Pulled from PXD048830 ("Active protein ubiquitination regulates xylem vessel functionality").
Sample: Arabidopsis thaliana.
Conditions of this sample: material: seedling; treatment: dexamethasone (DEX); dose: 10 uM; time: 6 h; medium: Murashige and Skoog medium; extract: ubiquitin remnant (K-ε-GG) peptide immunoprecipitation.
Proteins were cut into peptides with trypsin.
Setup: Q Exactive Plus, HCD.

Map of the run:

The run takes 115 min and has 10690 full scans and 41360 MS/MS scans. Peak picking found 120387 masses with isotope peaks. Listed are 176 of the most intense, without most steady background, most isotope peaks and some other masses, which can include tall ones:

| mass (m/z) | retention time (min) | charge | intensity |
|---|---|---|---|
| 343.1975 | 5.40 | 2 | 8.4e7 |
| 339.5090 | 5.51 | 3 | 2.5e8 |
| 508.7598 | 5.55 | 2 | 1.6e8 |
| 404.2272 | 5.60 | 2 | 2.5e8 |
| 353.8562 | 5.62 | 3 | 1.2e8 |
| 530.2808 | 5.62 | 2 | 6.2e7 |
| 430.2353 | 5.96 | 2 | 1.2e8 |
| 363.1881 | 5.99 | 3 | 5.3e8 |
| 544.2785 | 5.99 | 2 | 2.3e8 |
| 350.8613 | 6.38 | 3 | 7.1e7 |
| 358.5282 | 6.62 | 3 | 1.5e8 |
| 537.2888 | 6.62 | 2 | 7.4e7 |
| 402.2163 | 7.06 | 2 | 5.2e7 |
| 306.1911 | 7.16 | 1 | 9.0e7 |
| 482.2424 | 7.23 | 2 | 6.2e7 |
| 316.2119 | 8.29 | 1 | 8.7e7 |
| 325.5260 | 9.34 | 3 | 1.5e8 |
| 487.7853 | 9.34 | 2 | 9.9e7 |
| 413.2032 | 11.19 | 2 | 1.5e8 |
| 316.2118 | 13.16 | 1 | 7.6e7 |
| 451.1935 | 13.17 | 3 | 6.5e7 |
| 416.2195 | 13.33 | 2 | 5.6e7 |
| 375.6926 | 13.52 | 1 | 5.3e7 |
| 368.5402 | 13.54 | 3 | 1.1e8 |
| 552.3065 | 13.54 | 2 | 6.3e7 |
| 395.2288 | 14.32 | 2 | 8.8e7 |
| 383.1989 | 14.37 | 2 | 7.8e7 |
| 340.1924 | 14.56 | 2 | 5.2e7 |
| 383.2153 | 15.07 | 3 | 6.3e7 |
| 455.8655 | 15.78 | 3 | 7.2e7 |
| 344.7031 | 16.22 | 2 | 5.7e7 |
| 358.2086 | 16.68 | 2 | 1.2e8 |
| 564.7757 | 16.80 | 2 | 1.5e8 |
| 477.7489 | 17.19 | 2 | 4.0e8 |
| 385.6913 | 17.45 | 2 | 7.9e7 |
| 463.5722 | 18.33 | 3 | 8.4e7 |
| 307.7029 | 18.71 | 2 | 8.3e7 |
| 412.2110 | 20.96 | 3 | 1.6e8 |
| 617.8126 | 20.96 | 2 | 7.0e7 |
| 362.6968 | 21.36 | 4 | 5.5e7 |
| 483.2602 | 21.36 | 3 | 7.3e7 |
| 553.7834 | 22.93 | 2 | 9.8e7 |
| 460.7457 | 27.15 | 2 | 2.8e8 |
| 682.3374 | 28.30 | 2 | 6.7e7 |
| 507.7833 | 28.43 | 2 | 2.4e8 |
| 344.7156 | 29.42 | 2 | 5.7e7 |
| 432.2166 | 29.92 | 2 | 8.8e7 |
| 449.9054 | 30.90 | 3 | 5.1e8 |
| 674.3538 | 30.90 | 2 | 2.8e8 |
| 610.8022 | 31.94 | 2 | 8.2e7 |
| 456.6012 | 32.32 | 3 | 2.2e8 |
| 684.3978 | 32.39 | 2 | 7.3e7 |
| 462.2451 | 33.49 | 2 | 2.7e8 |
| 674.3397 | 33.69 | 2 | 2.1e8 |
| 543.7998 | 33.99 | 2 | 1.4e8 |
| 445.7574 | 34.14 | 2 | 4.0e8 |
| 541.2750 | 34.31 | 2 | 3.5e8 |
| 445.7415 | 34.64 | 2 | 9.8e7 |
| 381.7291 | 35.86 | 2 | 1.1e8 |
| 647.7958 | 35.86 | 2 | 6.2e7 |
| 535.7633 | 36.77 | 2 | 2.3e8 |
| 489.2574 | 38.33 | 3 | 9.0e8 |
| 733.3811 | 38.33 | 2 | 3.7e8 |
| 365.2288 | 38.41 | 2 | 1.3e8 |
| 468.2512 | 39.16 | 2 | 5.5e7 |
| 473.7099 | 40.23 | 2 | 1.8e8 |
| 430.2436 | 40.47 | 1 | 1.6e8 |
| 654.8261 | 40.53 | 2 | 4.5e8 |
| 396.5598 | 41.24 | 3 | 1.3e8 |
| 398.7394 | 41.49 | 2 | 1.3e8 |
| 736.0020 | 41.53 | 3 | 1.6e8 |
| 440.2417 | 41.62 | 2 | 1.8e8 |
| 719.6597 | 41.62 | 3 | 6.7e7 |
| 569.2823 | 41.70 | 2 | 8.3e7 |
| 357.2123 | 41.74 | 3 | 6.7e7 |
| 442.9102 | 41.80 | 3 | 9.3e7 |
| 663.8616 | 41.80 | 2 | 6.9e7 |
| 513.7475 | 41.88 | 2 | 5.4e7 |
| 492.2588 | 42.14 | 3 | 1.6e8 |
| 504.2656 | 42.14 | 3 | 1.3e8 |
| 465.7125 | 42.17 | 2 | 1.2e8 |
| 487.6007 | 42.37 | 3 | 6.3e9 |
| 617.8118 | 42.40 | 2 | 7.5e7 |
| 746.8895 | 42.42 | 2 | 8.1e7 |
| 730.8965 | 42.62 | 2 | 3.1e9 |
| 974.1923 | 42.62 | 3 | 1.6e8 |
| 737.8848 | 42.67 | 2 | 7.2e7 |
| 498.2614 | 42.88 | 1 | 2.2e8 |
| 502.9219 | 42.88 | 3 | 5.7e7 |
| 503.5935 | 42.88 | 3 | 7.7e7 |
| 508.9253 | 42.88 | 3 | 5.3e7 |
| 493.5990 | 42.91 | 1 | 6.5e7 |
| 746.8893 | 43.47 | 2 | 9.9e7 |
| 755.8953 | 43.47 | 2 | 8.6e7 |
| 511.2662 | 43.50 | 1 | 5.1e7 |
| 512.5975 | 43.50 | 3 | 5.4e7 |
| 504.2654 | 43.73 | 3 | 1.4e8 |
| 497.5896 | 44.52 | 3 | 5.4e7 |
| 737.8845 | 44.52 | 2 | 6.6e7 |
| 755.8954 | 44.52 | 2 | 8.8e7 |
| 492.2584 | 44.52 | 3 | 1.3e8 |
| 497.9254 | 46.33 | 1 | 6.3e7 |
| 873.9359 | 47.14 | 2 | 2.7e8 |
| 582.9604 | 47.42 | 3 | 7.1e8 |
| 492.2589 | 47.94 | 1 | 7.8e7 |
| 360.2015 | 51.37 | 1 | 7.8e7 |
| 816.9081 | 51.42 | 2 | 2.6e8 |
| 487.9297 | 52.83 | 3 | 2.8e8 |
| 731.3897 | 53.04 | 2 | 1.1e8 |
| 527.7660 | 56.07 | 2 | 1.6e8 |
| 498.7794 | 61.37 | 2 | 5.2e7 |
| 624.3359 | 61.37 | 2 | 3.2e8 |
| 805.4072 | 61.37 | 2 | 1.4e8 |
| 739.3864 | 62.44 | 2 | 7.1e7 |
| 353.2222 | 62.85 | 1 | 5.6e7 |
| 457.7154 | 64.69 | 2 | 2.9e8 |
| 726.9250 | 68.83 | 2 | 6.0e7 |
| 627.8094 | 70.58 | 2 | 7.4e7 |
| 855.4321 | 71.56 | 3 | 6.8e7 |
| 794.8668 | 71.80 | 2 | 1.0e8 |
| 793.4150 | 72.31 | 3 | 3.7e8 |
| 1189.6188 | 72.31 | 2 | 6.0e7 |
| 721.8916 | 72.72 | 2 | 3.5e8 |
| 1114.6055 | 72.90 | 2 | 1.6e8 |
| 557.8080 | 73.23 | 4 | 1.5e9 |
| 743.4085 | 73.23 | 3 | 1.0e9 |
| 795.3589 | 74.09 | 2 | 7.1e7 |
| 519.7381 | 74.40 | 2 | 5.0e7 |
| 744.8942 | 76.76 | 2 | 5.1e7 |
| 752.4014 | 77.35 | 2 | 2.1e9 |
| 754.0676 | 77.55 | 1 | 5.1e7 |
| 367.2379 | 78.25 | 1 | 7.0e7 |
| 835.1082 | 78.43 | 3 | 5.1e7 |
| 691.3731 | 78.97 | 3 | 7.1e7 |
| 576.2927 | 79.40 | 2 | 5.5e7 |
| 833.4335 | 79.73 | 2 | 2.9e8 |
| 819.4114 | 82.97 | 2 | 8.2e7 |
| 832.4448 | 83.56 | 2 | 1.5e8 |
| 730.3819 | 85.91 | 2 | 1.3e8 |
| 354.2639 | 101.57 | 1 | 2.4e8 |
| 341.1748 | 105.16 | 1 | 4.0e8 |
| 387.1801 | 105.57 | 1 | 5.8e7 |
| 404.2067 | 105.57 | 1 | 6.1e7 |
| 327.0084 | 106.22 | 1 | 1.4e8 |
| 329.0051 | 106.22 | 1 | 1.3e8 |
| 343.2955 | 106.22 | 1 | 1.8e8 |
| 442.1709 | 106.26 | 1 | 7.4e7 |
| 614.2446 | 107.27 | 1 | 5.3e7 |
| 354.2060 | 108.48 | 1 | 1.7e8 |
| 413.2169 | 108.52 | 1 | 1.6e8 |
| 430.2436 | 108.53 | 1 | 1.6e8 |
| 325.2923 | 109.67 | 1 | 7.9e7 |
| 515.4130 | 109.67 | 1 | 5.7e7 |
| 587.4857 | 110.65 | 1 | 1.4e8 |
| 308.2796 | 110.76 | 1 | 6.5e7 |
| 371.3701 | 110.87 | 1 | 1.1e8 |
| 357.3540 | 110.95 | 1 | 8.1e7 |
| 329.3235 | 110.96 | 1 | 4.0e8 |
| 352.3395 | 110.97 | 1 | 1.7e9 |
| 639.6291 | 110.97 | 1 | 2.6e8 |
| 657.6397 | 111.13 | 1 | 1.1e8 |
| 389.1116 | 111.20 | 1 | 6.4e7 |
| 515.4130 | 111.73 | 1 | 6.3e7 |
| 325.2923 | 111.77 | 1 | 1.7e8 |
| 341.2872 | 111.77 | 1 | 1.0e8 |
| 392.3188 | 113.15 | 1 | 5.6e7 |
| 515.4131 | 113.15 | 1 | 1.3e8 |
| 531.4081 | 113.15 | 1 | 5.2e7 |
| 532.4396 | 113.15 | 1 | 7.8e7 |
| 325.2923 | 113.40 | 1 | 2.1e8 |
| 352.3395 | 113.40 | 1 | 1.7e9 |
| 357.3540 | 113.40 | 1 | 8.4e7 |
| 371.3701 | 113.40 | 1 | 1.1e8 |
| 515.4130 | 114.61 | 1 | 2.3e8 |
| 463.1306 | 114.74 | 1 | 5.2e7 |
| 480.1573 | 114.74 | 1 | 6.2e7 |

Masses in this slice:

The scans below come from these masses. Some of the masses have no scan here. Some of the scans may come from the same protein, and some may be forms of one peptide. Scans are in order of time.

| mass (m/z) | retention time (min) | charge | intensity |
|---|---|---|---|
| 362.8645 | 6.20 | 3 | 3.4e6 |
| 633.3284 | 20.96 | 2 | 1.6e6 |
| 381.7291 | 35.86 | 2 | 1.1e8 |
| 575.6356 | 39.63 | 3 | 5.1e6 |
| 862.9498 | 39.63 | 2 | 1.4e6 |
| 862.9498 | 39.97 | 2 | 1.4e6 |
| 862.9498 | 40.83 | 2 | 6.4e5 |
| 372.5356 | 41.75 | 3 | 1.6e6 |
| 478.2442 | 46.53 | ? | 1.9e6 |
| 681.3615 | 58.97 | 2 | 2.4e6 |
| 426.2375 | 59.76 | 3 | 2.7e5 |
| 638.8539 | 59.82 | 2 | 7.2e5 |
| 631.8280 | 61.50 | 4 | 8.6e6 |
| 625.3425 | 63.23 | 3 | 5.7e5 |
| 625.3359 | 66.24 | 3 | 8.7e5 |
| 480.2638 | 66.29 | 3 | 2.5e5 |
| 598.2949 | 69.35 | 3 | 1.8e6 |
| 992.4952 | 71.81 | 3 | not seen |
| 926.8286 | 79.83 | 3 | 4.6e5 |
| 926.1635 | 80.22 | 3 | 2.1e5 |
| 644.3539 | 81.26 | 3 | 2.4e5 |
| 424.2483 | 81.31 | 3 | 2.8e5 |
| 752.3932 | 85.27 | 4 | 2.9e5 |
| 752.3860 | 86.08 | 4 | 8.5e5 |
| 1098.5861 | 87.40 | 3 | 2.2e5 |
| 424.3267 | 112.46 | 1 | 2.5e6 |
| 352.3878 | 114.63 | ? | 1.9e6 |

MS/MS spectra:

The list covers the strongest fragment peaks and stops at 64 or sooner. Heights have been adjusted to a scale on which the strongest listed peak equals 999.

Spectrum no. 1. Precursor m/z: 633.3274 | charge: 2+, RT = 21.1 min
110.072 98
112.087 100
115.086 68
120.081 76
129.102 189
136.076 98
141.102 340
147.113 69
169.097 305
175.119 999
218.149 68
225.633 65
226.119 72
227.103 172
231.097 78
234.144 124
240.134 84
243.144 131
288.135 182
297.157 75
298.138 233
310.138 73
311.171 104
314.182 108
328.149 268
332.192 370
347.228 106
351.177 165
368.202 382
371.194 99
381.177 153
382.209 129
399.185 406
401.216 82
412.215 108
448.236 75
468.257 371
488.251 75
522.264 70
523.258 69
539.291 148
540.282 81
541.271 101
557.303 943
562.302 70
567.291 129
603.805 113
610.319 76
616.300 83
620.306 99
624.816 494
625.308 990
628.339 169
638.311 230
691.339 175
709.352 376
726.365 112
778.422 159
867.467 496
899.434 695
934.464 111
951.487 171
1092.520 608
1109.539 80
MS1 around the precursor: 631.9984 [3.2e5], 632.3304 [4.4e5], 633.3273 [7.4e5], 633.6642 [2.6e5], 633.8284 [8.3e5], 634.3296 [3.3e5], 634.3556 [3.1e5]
Peak annotations: 557.30 y4 | 867.47 y8 | 624.82 prec-17^2 | 399.19 b4 | 709.35 b8 | 468.26 internal PQK(gg) | 332.19 y2 | 141.10 a2 | 169.10 b2 | 328.15 internal PET | 298.14 b3 | 638.31 b7 | 691.34 b8-18 | 951.49 y9-17 | 628.34 y5 | 381.18 b4-18 | 539.29 y4-18 | 934.46 b10 | 314.18 y2-18 | 311.17 internal PAAA | 371.19 a4 | 620.31 b7-18 | 240.13 internal PAA | 540.28 y4-17 | 610.32 a7 | 297.16 internal APQ | 310.14 internal PET-18
Potential peptides:
  APETPAAAPQK(gg)A: 0.99
From: Plasma membrane-associated cation-binding protein 2 (PCAP2, Q9LU05)

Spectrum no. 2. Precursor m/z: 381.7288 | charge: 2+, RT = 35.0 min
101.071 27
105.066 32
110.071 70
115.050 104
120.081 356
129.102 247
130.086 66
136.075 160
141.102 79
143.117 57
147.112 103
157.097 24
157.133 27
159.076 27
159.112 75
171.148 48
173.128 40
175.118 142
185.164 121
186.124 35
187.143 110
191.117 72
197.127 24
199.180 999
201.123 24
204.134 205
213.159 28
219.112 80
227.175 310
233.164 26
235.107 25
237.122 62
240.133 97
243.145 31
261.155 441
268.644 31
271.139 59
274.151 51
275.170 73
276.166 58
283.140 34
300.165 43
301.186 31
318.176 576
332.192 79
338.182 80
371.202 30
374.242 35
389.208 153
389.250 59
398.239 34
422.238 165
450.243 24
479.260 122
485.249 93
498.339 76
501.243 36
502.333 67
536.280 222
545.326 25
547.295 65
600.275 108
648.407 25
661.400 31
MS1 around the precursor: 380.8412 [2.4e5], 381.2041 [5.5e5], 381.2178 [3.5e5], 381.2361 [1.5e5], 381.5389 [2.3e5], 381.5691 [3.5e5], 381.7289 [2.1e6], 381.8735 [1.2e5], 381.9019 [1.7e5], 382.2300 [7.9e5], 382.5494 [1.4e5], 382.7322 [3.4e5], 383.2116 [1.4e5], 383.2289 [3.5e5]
Peak annotations: 120.08 imm F | 129.10 y1-18 | 204.13 y2 | 147.11 y1 | 332.19 y4 | 275.17 y3 | 130.09 y1-17 | 186.12 y2-18 | 374.24 b3 | 233.16 a2
Potential peptides:
  LFLGGAGK: 0.85
  LLFGGAGK: 0.10
Two adjacent residues could be the other way round.
From: Chalcone--flavanone isomerase 2 (CHI2, Q9FKW3)

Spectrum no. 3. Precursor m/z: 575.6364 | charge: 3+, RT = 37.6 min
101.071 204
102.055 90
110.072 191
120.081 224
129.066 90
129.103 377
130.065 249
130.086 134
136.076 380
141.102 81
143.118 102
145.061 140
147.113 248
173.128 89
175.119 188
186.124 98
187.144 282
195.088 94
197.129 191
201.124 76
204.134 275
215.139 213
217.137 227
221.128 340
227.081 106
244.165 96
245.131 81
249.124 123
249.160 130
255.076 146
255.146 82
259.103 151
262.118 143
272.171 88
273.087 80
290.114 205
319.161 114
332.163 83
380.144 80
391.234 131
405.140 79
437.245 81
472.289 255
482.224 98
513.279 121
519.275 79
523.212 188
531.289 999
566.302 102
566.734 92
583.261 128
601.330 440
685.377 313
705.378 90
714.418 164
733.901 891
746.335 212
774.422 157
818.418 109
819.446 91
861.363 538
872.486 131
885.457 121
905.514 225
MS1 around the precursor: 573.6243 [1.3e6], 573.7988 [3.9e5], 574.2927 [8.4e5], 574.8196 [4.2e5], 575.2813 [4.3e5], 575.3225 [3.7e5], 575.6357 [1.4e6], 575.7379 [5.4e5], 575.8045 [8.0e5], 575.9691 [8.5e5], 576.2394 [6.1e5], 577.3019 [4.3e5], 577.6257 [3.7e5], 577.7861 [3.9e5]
Peak annotations: 733.90 y13^2 | 601.33 y5 | 685.38 y12^2 | 472.29 y4 | 175.12 y1 | 714.42 y6 | 259.10 b3 | 145.06 b2 | 872.49 y8 | 819.45 y15^2 | 102.06 imm E | 272.17 y2 | 255.15 y2-17
Potential peptides:
  SGNPPASK(gg)SAIESLPR: 0.99
From: E3 ubiquitin-protein ligase RDUF1 (RDUF1, Q9SNB6) (or a close relative)

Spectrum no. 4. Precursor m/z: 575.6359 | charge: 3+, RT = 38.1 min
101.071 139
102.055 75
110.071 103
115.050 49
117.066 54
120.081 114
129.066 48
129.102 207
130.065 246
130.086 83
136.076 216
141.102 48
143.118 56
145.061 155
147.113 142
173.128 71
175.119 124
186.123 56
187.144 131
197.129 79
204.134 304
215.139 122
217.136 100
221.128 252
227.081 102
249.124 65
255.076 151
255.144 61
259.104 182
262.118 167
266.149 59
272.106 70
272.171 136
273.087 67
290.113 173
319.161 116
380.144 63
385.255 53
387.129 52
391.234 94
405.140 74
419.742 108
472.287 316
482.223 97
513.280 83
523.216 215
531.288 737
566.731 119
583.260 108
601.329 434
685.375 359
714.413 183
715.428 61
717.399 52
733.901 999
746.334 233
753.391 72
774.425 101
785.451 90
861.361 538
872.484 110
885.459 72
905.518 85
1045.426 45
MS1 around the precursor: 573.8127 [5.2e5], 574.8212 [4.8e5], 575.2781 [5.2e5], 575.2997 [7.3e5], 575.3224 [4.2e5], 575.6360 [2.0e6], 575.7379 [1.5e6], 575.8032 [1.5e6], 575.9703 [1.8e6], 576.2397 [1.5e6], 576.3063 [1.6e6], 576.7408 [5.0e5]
Same precursor as scan 3. The peaks in common include scan 3's y1, y2, y4, y5, y6, y8, y12^2 and y13^2.
Peak annotations: 733.90 y13^2 | 601.33 y5 | 685.38 y12^2 | 472.29 y4 | 714.41 y6 | 259.10 b3 | 145.06 b2 | 272.17 y2 | 175.12 y1 | 872.48 y8 | 785.45 y7 | 102.06 imm E | 255.14 y2-17 | 266.15 internal PPA | 117.07 a2 | 385.26 y3
Potential peptides:
  SGNPPASK(gg)SAIESLPR: 0.99
From: E3 ubiquitin-protein ligase RDUF1 (RDUF1, Q9SNB6) (or a close relative)

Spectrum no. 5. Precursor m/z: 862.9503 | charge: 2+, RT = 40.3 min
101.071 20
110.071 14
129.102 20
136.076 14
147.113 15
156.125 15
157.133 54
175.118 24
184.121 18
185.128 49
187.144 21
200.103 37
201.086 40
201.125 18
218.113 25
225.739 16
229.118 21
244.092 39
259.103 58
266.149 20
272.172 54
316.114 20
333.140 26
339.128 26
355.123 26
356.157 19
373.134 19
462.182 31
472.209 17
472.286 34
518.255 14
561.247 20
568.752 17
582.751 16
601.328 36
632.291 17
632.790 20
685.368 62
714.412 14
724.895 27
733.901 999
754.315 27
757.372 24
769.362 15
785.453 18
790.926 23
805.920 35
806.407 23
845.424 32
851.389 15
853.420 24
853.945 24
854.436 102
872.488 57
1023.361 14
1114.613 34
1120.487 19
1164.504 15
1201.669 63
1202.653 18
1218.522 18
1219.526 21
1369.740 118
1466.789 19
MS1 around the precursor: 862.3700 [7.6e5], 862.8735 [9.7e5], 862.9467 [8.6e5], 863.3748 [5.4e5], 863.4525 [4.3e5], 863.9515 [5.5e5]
Same neutral mass as scan 4, at another charge, but 2 min later. The peaks in common include scan 4's y2, y4, y5, y6, y7, y8, y12^2 and y13^2.
Peak annotations: 733.90 y13^2 | 1369.74 y12 | 854.44 prec-17^2 | 1201.67 y10 | 685.37 y12^2 | 259.10 b3 | 872.49 y8 | 157.13 internal AI-28 | 272.17 y2 | 185.13 internal AI | 601.33 y5 | 1114.61 y9 | 472.29 y4 | 724.90 y13-18^2 | 339.13 b4-17 | 853.95 prec-18^2 | 175.12 y1 | 853.42 b8 | 790.93 y14^2 | 266.15 internal PPA | 1466.79 y13 | 356.16 b4 | 785.45 y7 | 201.13 internal SL | 714.41 y6
Potential peptides:
  SGNPPASK(gg)SAIESLPR: 0.99
From: E3 ubiquitin-protein ligase RDUF1 (RDUF1, Q9SNB6) (or a close relative)

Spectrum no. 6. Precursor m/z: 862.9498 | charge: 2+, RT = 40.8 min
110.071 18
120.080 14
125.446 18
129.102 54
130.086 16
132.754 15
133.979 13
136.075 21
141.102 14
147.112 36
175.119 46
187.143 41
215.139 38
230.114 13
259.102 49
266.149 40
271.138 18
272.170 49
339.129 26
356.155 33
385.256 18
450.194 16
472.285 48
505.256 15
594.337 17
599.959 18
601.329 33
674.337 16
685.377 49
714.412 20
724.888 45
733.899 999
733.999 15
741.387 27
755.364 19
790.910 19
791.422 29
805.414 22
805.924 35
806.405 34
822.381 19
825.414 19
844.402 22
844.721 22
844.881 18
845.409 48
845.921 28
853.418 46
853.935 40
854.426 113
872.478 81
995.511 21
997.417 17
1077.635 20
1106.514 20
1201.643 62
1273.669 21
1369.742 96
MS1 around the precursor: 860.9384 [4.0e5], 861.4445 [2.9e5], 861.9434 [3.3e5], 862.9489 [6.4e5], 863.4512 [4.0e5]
The same neutral mass as scan 4, at another charge, but 3 min later. The peaks in common include that scan's y2, y3, y4, y5, y6, y8, y12^2 and y13^2.
Peak annotations: 733.90 y13^2 | 854.43 prec-17^2 | 1369.74 y12 | 872.48 y8 | 1201.64 y10 | 685.38 y12^2 | 259.10 b3 | 272.17 y2 | 472.29 y4 | 853.42 b8 | 175.12 y1 | 724.89 y13-18^2 | 853.94 prec-18^2 | 266.15 internal PPA | 356.16 b4 | 601.33 y5 | 339.13 b4-17 | 714.41 y6 | 825.41 a8 | 790.91 y14^2 | 385.26 y3
Potential peptides:
  SGNPPASK(gg)SAIESLPR: 0.99
From: E3 ubiquitin-protein ligase RDUF1 (RDUF1, Q9SNB6) (or a close relative)

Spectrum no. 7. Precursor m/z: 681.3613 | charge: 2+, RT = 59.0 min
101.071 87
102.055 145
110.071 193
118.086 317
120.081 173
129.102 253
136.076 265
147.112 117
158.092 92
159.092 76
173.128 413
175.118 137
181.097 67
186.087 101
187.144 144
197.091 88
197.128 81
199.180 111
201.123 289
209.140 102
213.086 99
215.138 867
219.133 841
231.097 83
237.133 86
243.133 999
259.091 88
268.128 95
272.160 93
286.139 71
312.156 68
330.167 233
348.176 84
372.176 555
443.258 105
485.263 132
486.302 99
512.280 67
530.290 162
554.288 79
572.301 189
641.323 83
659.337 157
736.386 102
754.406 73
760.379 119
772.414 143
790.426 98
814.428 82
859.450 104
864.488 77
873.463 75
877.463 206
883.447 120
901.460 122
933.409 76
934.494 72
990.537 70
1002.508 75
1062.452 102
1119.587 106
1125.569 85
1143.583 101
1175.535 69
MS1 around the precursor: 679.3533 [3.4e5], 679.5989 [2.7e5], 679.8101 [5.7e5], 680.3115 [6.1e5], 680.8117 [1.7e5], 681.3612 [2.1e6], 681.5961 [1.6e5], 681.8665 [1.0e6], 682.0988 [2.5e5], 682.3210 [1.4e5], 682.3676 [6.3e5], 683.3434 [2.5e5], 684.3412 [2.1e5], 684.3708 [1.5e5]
Peak annotations: 243.13 b2 | 215.14 a2 | 219.13 y2 | 372.18 b3 | 118.09 y1 | 201.12 y2-18 | 330.17 y3-18 | 877.46 y7 | 572.30 internal ELSK(gg) | 530.29 internal LSK(gg)S | 102.06 imm E | 772.41 y6-18 | 485.26 b4 | 901.46 b7 | 883.45 b7-18 | 1119.59 y9 | 443.26 internal LSK(gg) | 859.45 y7-18 | 1143.58 b9 | 213.09 internal ET-18 | 790.43 y6 | 259.09 internal EE | 1125.57 b9-18 | 348.18 y3 | 231.10 internal ET | 814.43 b6 | 554.29 b5-18 | 873.46 a7 | 990.54 y8
Potential peptides:
  LEELSK(gg)SIETV: 0.99
From: Expressed protein (At2g36410, Q9SJR4)

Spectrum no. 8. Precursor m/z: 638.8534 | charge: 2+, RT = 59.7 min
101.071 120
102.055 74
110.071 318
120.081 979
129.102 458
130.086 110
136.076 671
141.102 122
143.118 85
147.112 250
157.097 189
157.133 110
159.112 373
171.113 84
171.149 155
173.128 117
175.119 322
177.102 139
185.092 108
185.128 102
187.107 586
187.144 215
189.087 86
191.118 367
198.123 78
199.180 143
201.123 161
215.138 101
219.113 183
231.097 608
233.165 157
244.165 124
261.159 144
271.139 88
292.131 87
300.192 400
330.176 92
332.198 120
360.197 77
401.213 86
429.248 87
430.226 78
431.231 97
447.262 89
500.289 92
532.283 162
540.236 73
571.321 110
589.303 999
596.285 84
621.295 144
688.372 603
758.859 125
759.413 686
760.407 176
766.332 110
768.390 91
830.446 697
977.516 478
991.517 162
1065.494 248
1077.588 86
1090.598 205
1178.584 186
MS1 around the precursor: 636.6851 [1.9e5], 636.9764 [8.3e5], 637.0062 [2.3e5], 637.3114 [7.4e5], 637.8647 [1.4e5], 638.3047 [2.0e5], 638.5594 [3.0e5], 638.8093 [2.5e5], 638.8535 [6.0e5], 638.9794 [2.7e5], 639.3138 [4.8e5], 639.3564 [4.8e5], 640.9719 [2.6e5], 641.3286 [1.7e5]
Peak annotations: 589.30 y6 | 120.08 imm F | 830.45 y9 | 759.41 y8 | 688.37 y7 | 187.11 b2 | 977.52 y10 | 129.10 internal VG-28 | 300.19 b3 | 159.11 a2 | 191.12 internal FA-28 | 175.12 y1 | 1090.60 y11 | 157.10 internal VG | 219.11 internal FA | 532.28 y5 | 233.17 internal LF-28 | 261.16 internal LF | 101.07 imm Q | 332.20 internal LFA | 571.32 b6-18 | 431.23 y4 | 500.29 b5-18 | 447.26 b4 | 429.25 b4-18 | 143.12 internal AV-28 | 171.11 internal AV | 360.20 y3
Potential peptides:
  SVLFAAVGTAGQR: 0.99
From: Aldehyde dehydrogenase family 7 member B4 (ALDH7B4, Q9SYG7)

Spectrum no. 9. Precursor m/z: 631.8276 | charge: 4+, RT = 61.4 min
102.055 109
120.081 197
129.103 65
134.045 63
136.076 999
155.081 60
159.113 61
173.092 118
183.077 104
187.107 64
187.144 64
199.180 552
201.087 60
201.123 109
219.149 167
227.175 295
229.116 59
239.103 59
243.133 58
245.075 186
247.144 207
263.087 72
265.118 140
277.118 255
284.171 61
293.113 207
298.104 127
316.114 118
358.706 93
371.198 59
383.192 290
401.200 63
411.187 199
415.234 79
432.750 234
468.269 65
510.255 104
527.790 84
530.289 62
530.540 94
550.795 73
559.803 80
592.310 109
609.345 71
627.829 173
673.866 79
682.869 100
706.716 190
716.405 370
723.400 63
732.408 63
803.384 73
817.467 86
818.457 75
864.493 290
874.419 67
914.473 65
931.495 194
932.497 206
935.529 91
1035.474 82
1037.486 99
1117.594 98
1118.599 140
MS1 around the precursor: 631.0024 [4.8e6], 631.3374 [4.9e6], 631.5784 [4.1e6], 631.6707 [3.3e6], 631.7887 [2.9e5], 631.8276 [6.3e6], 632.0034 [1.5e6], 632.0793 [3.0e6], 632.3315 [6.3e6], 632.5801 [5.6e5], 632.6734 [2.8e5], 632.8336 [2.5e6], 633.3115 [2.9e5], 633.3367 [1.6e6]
Peak annotations: nothing assigned
Potential peptides: no reliable match

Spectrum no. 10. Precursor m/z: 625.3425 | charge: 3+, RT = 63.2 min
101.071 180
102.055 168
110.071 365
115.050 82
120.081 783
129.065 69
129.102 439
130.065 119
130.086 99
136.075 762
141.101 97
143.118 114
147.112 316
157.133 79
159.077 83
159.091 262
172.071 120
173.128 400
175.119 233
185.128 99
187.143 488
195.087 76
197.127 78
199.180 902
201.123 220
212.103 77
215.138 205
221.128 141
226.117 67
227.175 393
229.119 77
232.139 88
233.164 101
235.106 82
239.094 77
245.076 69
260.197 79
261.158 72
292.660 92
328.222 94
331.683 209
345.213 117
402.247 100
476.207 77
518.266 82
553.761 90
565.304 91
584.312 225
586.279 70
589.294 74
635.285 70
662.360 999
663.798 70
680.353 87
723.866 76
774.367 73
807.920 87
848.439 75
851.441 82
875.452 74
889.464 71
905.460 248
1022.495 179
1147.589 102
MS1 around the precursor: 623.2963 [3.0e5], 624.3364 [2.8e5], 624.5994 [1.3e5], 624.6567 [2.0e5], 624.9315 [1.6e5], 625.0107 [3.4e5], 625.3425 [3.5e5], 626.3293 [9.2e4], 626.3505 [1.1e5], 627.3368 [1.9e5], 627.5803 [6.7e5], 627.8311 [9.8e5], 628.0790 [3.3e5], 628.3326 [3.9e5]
Peak annotations: 662.36 y5 | 199.18 a2 | 136.08 imm Y | 227.18 b2 | 159.09 imm W | 905.46 y7 | 175.12 y1 | 331.68 y5^2 | 101.07 imm Q | 1147.59 y8 | 402.25 y3 | 328.22 b3 | 565.30 y4 | 723.87 y11^2 | 848.44 y6
Potential peptides:
  LLTVNGQK(gg)GWPYVQR with an M+1 precursor: 0.98
From: Transcription regulator (NOT1, F4HVV6)

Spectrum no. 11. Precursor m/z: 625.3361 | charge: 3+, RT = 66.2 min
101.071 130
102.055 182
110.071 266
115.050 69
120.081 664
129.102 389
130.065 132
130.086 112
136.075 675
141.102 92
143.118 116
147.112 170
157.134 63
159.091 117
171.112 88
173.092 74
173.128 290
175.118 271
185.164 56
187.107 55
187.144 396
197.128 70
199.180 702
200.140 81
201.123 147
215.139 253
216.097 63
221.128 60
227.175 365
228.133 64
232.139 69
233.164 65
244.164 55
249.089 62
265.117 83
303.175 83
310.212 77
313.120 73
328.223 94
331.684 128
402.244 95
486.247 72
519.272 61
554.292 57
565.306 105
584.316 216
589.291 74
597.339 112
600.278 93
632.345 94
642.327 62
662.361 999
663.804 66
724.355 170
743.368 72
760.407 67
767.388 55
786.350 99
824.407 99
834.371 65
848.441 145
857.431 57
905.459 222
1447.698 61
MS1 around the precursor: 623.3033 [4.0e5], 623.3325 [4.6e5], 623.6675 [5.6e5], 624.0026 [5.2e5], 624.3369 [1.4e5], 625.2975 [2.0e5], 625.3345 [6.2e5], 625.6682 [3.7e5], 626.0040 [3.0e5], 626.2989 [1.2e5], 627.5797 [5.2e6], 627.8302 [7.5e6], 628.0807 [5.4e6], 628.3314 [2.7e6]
Peak annotations: 662.36 y5 | 199.18 a2 | 136.08 imm Y | 187.14 internal LT-28 | 227.18 b2 | 173.13 internal TV-28 | 175.12 y1 | 215.14 internal LT | 905.46 y7 | 724.36 y11^2 | 201.12 internal TV | 848.44 y6 | 101.07 imm Q | 331.68 y5^2 | 159.09 imm W | 565.31 y4 | 824.41 y13^2 | 402.24 y3 | 328.22 b3 | 303.18 y2 | 200.14 internal VQ-28 | 310.21 b3-18 | 486.25 internal K(gg)GW | 197.13 internal LT-18 | 228.13 internal VQ | 1447.70 y11
Potential peptides:
  LLTVN(deam)GQK(gg)GWPYVQR: 0.85
  LLTVNGQ(deam)K(gg)GWPYVQR: 0.05
From: Transcription regulator (NOT1, F4HVV6)

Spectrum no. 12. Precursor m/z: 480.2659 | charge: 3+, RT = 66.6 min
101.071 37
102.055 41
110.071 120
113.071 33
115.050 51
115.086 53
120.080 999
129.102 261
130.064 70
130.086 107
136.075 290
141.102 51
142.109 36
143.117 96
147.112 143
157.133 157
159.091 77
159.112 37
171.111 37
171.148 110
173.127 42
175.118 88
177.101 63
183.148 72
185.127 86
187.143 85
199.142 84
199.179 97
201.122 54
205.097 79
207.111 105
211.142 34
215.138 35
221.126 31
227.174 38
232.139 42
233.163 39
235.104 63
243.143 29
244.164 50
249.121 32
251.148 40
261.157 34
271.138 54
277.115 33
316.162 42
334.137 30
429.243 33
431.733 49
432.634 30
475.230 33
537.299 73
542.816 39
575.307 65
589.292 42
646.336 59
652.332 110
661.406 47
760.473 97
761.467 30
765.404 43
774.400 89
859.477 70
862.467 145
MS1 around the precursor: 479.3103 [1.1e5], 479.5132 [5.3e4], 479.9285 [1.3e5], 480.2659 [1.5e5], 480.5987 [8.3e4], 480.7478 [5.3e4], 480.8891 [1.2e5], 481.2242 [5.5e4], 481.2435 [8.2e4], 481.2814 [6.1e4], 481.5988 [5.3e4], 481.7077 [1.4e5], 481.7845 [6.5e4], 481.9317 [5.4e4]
Peak annotations: nothing assigned
Potential peptides: no reliable match

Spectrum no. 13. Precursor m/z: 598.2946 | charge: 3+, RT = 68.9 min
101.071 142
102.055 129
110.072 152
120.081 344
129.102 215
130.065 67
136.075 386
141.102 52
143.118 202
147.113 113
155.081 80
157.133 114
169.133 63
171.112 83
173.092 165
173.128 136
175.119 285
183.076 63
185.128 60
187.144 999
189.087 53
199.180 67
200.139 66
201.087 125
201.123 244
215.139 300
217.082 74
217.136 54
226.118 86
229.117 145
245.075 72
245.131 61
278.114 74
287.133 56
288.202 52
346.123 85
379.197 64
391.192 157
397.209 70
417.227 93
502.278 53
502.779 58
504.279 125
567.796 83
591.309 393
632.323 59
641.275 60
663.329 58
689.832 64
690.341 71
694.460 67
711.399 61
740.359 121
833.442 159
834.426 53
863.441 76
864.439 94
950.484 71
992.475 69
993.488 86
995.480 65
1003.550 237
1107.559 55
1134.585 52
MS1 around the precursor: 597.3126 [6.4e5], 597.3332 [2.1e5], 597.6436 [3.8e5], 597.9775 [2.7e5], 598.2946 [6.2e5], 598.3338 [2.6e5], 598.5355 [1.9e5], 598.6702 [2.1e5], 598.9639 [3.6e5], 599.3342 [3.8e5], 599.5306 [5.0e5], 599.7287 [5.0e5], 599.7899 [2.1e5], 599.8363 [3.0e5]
Peak annotations: 591.31 y5 | 175.12 y1 | 1003.55 y8 | 173.09 a2 | 833.44 y6 | 391.19 y3 | 102.06 a1 | 201.09 b2 | 504.28 y4 | 740.36 y12^2 | 417.23 y6^2 | 346.12 internal TDE | 567.80 y9^2 | 397.21 b4-18 | 689.83 y11^2 | 183.08 b2-18 | 641.28 b6-18 | 632.32 y10^2 | 502.78 y8^2 13C | 502.28 y8^2 | 1134.59 y9
Potential peptides:
  EALTDEMGLK(gg)SLTDR: 0.99
From: ADP-ribosylation factor-like protein 8b (ARL8B, Q93Y31)

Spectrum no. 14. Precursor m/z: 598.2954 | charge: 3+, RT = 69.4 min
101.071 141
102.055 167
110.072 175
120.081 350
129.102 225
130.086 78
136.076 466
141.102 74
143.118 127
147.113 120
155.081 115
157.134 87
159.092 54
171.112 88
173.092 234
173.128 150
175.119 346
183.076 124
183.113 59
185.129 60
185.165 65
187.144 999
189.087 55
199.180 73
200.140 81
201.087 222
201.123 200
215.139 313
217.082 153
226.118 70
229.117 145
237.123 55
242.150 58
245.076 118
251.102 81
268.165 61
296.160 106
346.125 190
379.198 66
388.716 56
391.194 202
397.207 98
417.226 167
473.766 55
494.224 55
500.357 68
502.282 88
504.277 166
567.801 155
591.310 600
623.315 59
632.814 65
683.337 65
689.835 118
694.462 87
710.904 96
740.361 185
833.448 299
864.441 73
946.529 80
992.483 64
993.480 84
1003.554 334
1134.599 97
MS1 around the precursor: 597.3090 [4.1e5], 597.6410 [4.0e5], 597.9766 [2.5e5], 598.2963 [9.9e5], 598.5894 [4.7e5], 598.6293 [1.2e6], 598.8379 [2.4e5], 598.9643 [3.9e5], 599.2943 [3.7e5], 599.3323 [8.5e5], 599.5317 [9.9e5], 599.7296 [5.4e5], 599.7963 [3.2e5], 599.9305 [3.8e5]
Same precursor as scan 13. The peaks in common include scan 13's y6, y6^2, y8, y8^2, y9, y9^2, y11^2 and y12^2.
Peak annotations: 591.31 y5 | 175.12 y1 | 1003.55 y8 | 833.45 y6 | 173.09 a2 | 201.09 b2 | 391.19 y3 | 346.13 internal TDE | 740.36 y12^2 | 417.23 y6^2 | 102.06 a1 | 504.28 y4 | 567.80 y9^2 | 183.08 b2-18 | 689.84 y11^2 | 296.16 y5^2 | 397.21 b4-18 | 1134.60 y9 | 502.28 y8^2 | 946.53 y7 | 623.32 y10-18^2 | 473.77 y7^2
Potential peptides:
  EALTDEMGLK(gg)SLTDR: 0.99
From: ADP-ribosylation factor-like protein 8b (ARL8B, Q93Y31)

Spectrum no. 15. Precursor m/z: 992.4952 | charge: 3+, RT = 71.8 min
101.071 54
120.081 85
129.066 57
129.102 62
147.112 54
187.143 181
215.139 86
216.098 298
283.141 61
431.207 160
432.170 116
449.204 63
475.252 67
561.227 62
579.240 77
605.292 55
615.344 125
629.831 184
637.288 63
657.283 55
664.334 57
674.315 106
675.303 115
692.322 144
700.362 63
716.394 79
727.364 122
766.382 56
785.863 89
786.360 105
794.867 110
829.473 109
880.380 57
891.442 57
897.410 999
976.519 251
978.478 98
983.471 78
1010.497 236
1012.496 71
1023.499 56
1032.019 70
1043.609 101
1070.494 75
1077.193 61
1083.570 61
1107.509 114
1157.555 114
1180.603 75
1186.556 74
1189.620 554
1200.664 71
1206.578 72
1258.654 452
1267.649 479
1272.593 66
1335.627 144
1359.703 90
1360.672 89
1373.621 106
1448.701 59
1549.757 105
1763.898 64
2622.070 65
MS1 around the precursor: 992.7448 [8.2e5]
Peak annotations: 1258.65 y12 | 976.52 y9 | 629.83 y12^2 | 431.21 b3 | 727.36 b14^2 | 1359.70 y13 | 1070.49 b10 | 766.38 y7 | 101.07 imm Q
Potential peptides:
  MGK(gg)PDPSTAALAQAYTPGQPIQGYGVSR: 0.90
From: NADPH-dependent oxidoreductase 2-alkenal reductase (AER, Q39172)

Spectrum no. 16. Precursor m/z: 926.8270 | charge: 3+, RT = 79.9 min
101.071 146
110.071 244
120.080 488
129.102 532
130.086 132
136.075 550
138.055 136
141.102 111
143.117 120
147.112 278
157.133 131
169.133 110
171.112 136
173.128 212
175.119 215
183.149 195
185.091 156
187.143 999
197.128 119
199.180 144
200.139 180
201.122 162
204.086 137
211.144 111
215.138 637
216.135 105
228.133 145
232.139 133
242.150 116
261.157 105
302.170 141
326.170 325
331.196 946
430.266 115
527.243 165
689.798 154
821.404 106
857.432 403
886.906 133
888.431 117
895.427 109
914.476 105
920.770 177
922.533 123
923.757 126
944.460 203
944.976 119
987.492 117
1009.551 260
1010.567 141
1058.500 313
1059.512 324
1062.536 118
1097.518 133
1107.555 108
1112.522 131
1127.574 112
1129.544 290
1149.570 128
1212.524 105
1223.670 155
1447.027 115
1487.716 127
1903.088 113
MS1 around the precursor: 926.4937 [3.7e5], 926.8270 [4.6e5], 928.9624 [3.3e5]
Peak annotations: 187.14 a2 | 331.20 y3 | 215.14 b2 | 129.10 y1-18 | 857.43 y8 | 326.17 internal DLP | 1059.51 y10 13C | 1058.50 y10 | 1129.54 y11 | 147.11 y1 | 944.46 y9 | 527.24 internal PNTDV | 101.07 imm Q | 302.17 b3 | 130.09 y1-17 | 1112.52 y11-17 | 197.13 b2-18 | 430.27 y4 | 216.14 y2-18
Potential peptides:
  TISPLK(gg)QIDLPLDVANSPNTDVPSK with an M+2 precursor: 0.60
  TISPLK(gg)Q(deam)IDLPLDVANSPNTDVPSK with an M+1 precursor: 0.30
Deamidation and a 13C precursor both add about 1 Da.
From: Transcription regulator (NOT1, F4HVV6)

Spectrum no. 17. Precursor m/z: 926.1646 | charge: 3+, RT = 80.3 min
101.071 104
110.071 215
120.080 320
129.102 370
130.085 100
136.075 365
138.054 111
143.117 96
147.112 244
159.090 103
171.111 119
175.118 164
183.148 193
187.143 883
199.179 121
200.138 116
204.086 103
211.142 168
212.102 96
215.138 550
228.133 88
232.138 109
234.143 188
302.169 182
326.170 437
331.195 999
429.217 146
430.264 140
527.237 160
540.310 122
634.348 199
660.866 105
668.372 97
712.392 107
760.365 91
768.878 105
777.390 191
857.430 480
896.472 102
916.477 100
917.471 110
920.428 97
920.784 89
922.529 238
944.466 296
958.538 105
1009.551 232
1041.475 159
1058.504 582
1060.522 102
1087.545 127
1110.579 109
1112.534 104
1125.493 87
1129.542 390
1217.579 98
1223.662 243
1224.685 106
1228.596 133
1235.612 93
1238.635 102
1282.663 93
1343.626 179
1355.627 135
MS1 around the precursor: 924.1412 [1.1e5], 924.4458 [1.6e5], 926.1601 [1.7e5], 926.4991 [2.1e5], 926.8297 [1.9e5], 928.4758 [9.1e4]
Peak annotations: 331.20 y3 | 187.14 a2 | 1058.50 y10 | 215.14 b2 | 857.43 y8 | 326.17 internal DLP | 1129.54 y11 | 129.10 y1-18 | 944.47 y9 | 147.11 y1 | 183.15 internal PL-28 | 777.39 y15^2 | 234.14 y2 | 302.17 b3 | 1343.63 y13 | 211.14 internal PL | 1041.48 y10-17 | 429.22 y8^2 | 430.26 y4 | 1228.60 y12 | 540.31 internal SPLK(gg) | 171.11 internal VA | 768.88 y15-17^2 | 101.07 imm Q | 130.09 y1-17 | 143.12 internal VA-28 | 212.10 internal PN
Potential peptides:
  TISPLK(gg)QIDLPLDVANSPNTDVPSK: 0.99
From: Transcription regulator (NOT1, F4HVV6)

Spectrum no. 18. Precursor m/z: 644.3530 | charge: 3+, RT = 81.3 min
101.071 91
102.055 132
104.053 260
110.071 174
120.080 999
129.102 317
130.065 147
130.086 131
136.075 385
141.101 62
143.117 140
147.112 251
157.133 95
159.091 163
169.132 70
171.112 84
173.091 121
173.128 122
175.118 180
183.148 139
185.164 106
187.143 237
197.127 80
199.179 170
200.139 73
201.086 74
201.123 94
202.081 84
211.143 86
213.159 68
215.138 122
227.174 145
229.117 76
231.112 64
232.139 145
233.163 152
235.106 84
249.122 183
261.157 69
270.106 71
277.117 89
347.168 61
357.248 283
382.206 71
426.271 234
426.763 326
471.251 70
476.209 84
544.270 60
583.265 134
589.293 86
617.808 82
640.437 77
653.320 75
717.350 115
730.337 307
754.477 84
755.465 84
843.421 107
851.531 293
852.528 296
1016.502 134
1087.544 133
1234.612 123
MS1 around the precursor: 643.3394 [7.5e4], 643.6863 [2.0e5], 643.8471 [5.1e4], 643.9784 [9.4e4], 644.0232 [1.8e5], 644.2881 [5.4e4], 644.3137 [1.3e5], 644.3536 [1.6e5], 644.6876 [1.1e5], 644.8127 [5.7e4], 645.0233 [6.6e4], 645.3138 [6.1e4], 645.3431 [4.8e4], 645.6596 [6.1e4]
Peak annotations: 120.08 imm F | 426.76 y8^2 | 129.10 y1-18 | 357.25 y3 | 104.05 imm M | 147.11 y1 | 249.12 a2 | 102.06 a1 | 130.09 y1-17 | 843.42 b6-17 | 277.12 b2 | 755.47 y7 | 640.44 y6 | 270.11 internal PN(deam)G | 471.25 internal K(gg)EV
Potential peptides:
  EFLK(gg)EVSMPN(deam)GLLPLK with an M+1 precursor: 0.65
  EFLK(gg)EVSMPNGLLPLK with an M+2 precursor: 0.15
Deamidation and a 13C precursor both add about 1 Da.
From: hypothetical protein (At1g56580, A0A178WAJ6), if the peptide is right

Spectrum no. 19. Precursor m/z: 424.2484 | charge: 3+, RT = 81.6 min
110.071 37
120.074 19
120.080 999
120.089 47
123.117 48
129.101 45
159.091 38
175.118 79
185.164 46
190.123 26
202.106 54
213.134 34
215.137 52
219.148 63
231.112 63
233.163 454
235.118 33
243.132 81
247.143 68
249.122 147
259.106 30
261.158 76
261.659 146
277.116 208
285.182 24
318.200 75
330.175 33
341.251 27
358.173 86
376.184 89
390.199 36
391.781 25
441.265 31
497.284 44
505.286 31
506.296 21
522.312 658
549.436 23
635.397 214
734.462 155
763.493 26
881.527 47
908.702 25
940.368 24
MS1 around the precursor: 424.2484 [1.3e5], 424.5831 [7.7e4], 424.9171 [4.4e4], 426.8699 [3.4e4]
Peak annotations: 120.08 imm F | 522.31 y4 | 233.16 a2 | 635.40 y5 | 277.12 internal EF | 734.46 y6 | 249.12 internal EF-28 | 261.66 y4^2 | 376.18 internal EFV | 358.17 internal EFV-18 | 243.13 internal LE | 175.12 y1 | 261.16 b2 | 318.20 y5^2 | 247.14 internal FV | 219.15 internal FV-28 | 215.14 internal LE-28 | 881.53 y7 | 110.07 imm H | 390.20 b3 | 213.13 y3^2 | 235.12 internal PH | 505.29 y4-17 | 441.27 y7^2 | 259.11 internal EF-18
Potential peptides:
  FLEFVLPHIR: 0.99
From: NADPH-dependent oxidoreductase 2-alkenal reductase (AER, Q39172)

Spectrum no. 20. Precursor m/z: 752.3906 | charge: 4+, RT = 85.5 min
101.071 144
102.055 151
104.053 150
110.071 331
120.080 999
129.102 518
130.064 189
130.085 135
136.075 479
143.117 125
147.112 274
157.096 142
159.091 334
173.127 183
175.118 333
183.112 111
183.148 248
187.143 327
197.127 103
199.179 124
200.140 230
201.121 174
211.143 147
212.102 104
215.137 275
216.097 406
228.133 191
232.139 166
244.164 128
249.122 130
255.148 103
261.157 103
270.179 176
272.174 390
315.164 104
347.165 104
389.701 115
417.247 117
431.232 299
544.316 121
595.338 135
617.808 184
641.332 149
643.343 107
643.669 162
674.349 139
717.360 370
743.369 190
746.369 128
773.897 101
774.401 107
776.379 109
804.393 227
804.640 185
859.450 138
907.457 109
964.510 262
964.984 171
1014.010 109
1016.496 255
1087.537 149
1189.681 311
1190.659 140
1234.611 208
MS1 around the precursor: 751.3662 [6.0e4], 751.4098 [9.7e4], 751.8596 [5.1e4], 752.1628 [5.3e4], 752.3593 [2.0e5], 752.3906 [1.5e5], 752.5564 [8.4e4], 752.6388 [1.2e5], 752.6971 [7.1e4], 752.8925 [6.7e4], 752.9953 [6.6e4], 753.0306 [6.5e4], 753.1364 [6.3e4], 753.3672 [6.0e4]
Peak annotations: nothing assigned
Potential peptides: not identified

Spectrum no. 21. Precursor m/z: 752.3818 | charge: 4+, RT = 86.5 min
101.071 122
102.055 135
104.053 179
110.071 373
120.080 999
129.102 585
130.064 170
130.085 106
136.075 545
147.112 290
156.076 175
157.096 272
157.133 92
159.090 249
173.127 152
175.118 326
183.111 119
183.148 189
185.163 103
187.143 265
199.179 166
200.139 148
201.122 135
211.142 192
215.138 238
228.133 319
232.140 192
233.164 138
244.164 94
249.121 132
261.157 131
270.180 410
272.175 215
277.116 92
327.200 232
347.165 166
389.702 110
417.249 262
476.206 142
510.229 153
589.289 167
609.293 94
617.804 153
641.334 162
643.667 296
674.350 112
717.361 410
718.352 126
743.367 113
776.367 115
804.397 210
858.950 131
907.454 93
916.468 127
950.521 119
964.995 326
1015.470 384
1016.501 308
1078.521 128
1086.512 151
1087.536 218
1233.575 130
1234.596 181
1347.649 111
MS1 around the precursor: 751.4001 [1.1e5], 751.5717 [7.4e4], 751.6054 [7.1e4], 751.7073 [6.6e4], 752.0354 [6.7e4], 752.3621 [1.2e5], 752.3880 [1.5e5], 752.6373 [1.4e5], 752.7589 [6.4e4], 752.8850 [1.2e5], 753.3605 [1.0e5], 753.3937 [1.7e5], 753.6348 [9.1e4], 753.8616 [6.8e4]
Peak annotations: 120.08 imm F | 136.08 imm Y | 717.36 y12^2 | 175.12 y1 | 965.00 y17^2 | 643.67 y17^3 | 104.05 imm M | 510.23 y4 | 102.06 a1 | 249.12 a2 | 858.95 y15^2 | 1078.52 b8 | 916.47 y16^2 | 743.37 b5-18 | 609.29 y5 | 907.45 y16-18^2 | 277.12 b2
Potential peptides:
  EFLK(gg)EVSMPN(deam)GLLPLKDIEEVGYDR: 0.80
From: hypothetical protein (At1g56580, A0A178WAJ6), if the peptide is right

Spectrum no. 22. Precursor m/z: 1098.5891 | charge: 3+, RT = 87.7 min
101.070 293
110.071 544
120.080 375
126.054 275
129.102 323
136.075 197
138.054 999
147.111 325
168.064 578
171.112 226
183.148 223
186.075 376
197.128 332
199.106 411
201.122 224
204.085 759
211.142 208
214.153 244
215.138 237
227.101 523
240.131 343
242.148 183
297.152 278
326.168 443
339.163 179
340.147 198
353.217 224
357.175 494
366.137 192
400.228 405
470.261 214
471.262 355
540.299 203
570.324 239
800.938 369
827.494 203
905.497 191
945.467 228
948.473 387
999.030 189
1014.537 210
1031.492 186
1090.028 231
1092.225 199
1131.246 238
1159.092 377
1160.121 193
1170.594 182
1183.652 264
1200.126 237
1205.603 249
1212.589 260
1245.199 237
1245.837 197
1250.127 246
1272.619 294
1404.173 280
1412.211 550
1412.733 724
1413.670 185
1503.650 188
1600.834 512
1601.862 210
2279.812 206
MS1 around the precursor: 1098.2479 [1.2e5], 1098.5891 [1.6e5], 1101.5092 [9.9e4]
Peak annotations: 1412.21 y25^2 | 357.18 b3 | 326.17 internal DLP | 400.23 y3 | 948.47 y8 | 800.94 y13^2 | 471.26 y4 | 101.07 a1 | 297.15 internal APQ | 214.15 a2 | 570.32 y5 | 1200.13 y21^2 | 470.26 b4 | 1092.23 prec-18^3 | 340.15 b3-17 | 136.08 imm Y | 242.15 b2 | 339.16 b3-18
Potential peptides:
  QIDLPLDVANSPNTDVPSK(gg)LLSQYVAPQR with an M+1 precursor: 0.75
  QIDLPLDVAN(deam)SPNTDVPSK(gg)LLSQYVAPQR: 0.05
  QIDLPLDVANSPN(deam)TDVPSK(gg)LLSQYVAPQR: 0.05
Deamidation and a 13C precursor both add about 1 Da.
From: Transcription regulator (NOT1, F4HVV6)

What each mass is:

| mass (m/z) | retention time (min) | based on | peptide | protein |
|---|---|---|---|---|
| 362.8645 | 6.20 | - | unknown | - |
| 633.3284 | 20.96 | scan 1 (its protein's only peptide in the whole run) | APETPAAAPQK(gg)A | PCAP2 (rests on one peptide) |
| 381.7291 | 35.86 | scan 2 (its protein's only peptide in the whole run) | LFLGGAGK | CHI2 (rests on one peptide) |
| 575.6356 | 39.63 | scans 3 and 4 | SGNPPASK(gg)SAIESLPR | RDUF1 (or a close relative) |
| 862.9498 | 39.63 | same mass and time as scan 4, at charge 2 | SGNPPASK(gg)SAIESLPR | RDUF1 (or a close relative) |
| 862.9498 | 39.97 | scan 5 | SGNPPASK(gg)SAIESLPR | RDUF1 (or a close relative) |
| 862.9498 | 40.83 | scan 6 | SGNPPASK(gg)SAIESLPR | RDUF1 (or a close relative) |
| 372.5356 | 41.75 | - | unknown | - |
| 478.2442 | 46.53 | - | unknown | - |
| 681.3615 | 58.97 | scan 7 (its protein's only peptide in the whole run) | LEELSK(gg)SIETV | Expressed protein (Q9SJR4) (rests on one peptide) |
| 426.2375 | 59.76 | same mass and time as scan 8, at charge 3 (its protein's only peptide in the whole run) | SVLFAAVGTAGQR | ALDH7B4 (rests on one peptide) |
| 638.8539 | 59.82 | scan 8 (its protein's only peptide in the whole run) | SVLFAAVGTAGQR | ALDH7B4 (rests on one peptide) |
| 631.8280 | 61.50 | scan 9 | unknown | - |
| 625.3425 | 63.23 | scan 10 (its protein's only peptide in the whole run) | LLTVNGQK(gg)GWPYVQR with an M+1 precursor | NOT1 (rests on one peptide) |
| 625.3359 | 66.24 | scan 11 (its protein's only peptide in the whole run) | LLTVN(deam)GQK(gg)GWPYVQR | NOT1 (rests on one peptide) |
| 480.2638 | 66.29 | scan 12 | unknown | - |
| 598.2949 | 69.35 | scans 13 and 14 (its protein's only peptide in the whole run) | EALTDEMGLK(gg)SLTDR | ARL8B (rests on one peptide) |
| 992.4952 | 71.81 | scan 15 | MGK(gg)PDPSTAALAQAYTPGQPIQGYGVSR | AER |
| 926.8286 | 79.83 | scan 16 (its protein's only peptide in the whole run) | TISPLK(gg)QIDLPLDVANSPNTDVPSK with an M+2 precursor (uncertain) | NOT1 (rests on one peptide) |
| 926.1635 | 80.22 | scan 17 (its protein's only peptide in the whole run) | TISPLK(gg)QIDLPLDVANSPNTDVPSK | NOT1 (rests on one peptide) |
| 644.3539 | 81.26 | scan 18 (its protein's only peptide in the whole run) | EFLK(gg)EVSMPN(deam)GLLPLK with an M+1 precursor (uncertain) | hypothetical protein (A0A178WAJ6), if the peptide is right (rests on one peptide) |
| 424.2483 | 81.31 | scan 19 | FLEFVLPHIR | AER |
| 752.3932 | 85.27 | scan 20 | unknown | - |
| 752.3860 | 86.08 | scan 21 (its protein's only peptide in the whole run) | EFLK(gg)EVSMPN(deam)GLLPLKDIEEVGYDR (uncertain) | hypothetical protein (A0A178WAJ6), if the peptide is right (rests on one peptide) |
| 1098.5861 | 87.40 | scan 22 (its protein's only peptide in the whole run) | QIDLPLDVANSPNTDVPSK(gg)LLSQYVAPQR with an M+1 precursor (uncertain) | NOT1 (rests on one peptide) |
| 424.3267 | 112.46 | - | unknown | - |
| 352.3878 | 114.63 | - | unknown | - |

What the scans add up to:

- Scans 10, 11, 16, 17 and 22: 3 peptides of Transcription regulator (NOT1, F4HVV6). These scans cover residues 1242-1276 and 2101-2115 of its 2431 residues.
- Scans 15 and 19: 2 peptides of NADPH-dependent oxidoreductase 2-alkenal reductase (AER, Q39172). These scans cover residues 58-85 and 296-305 of its 345 residues.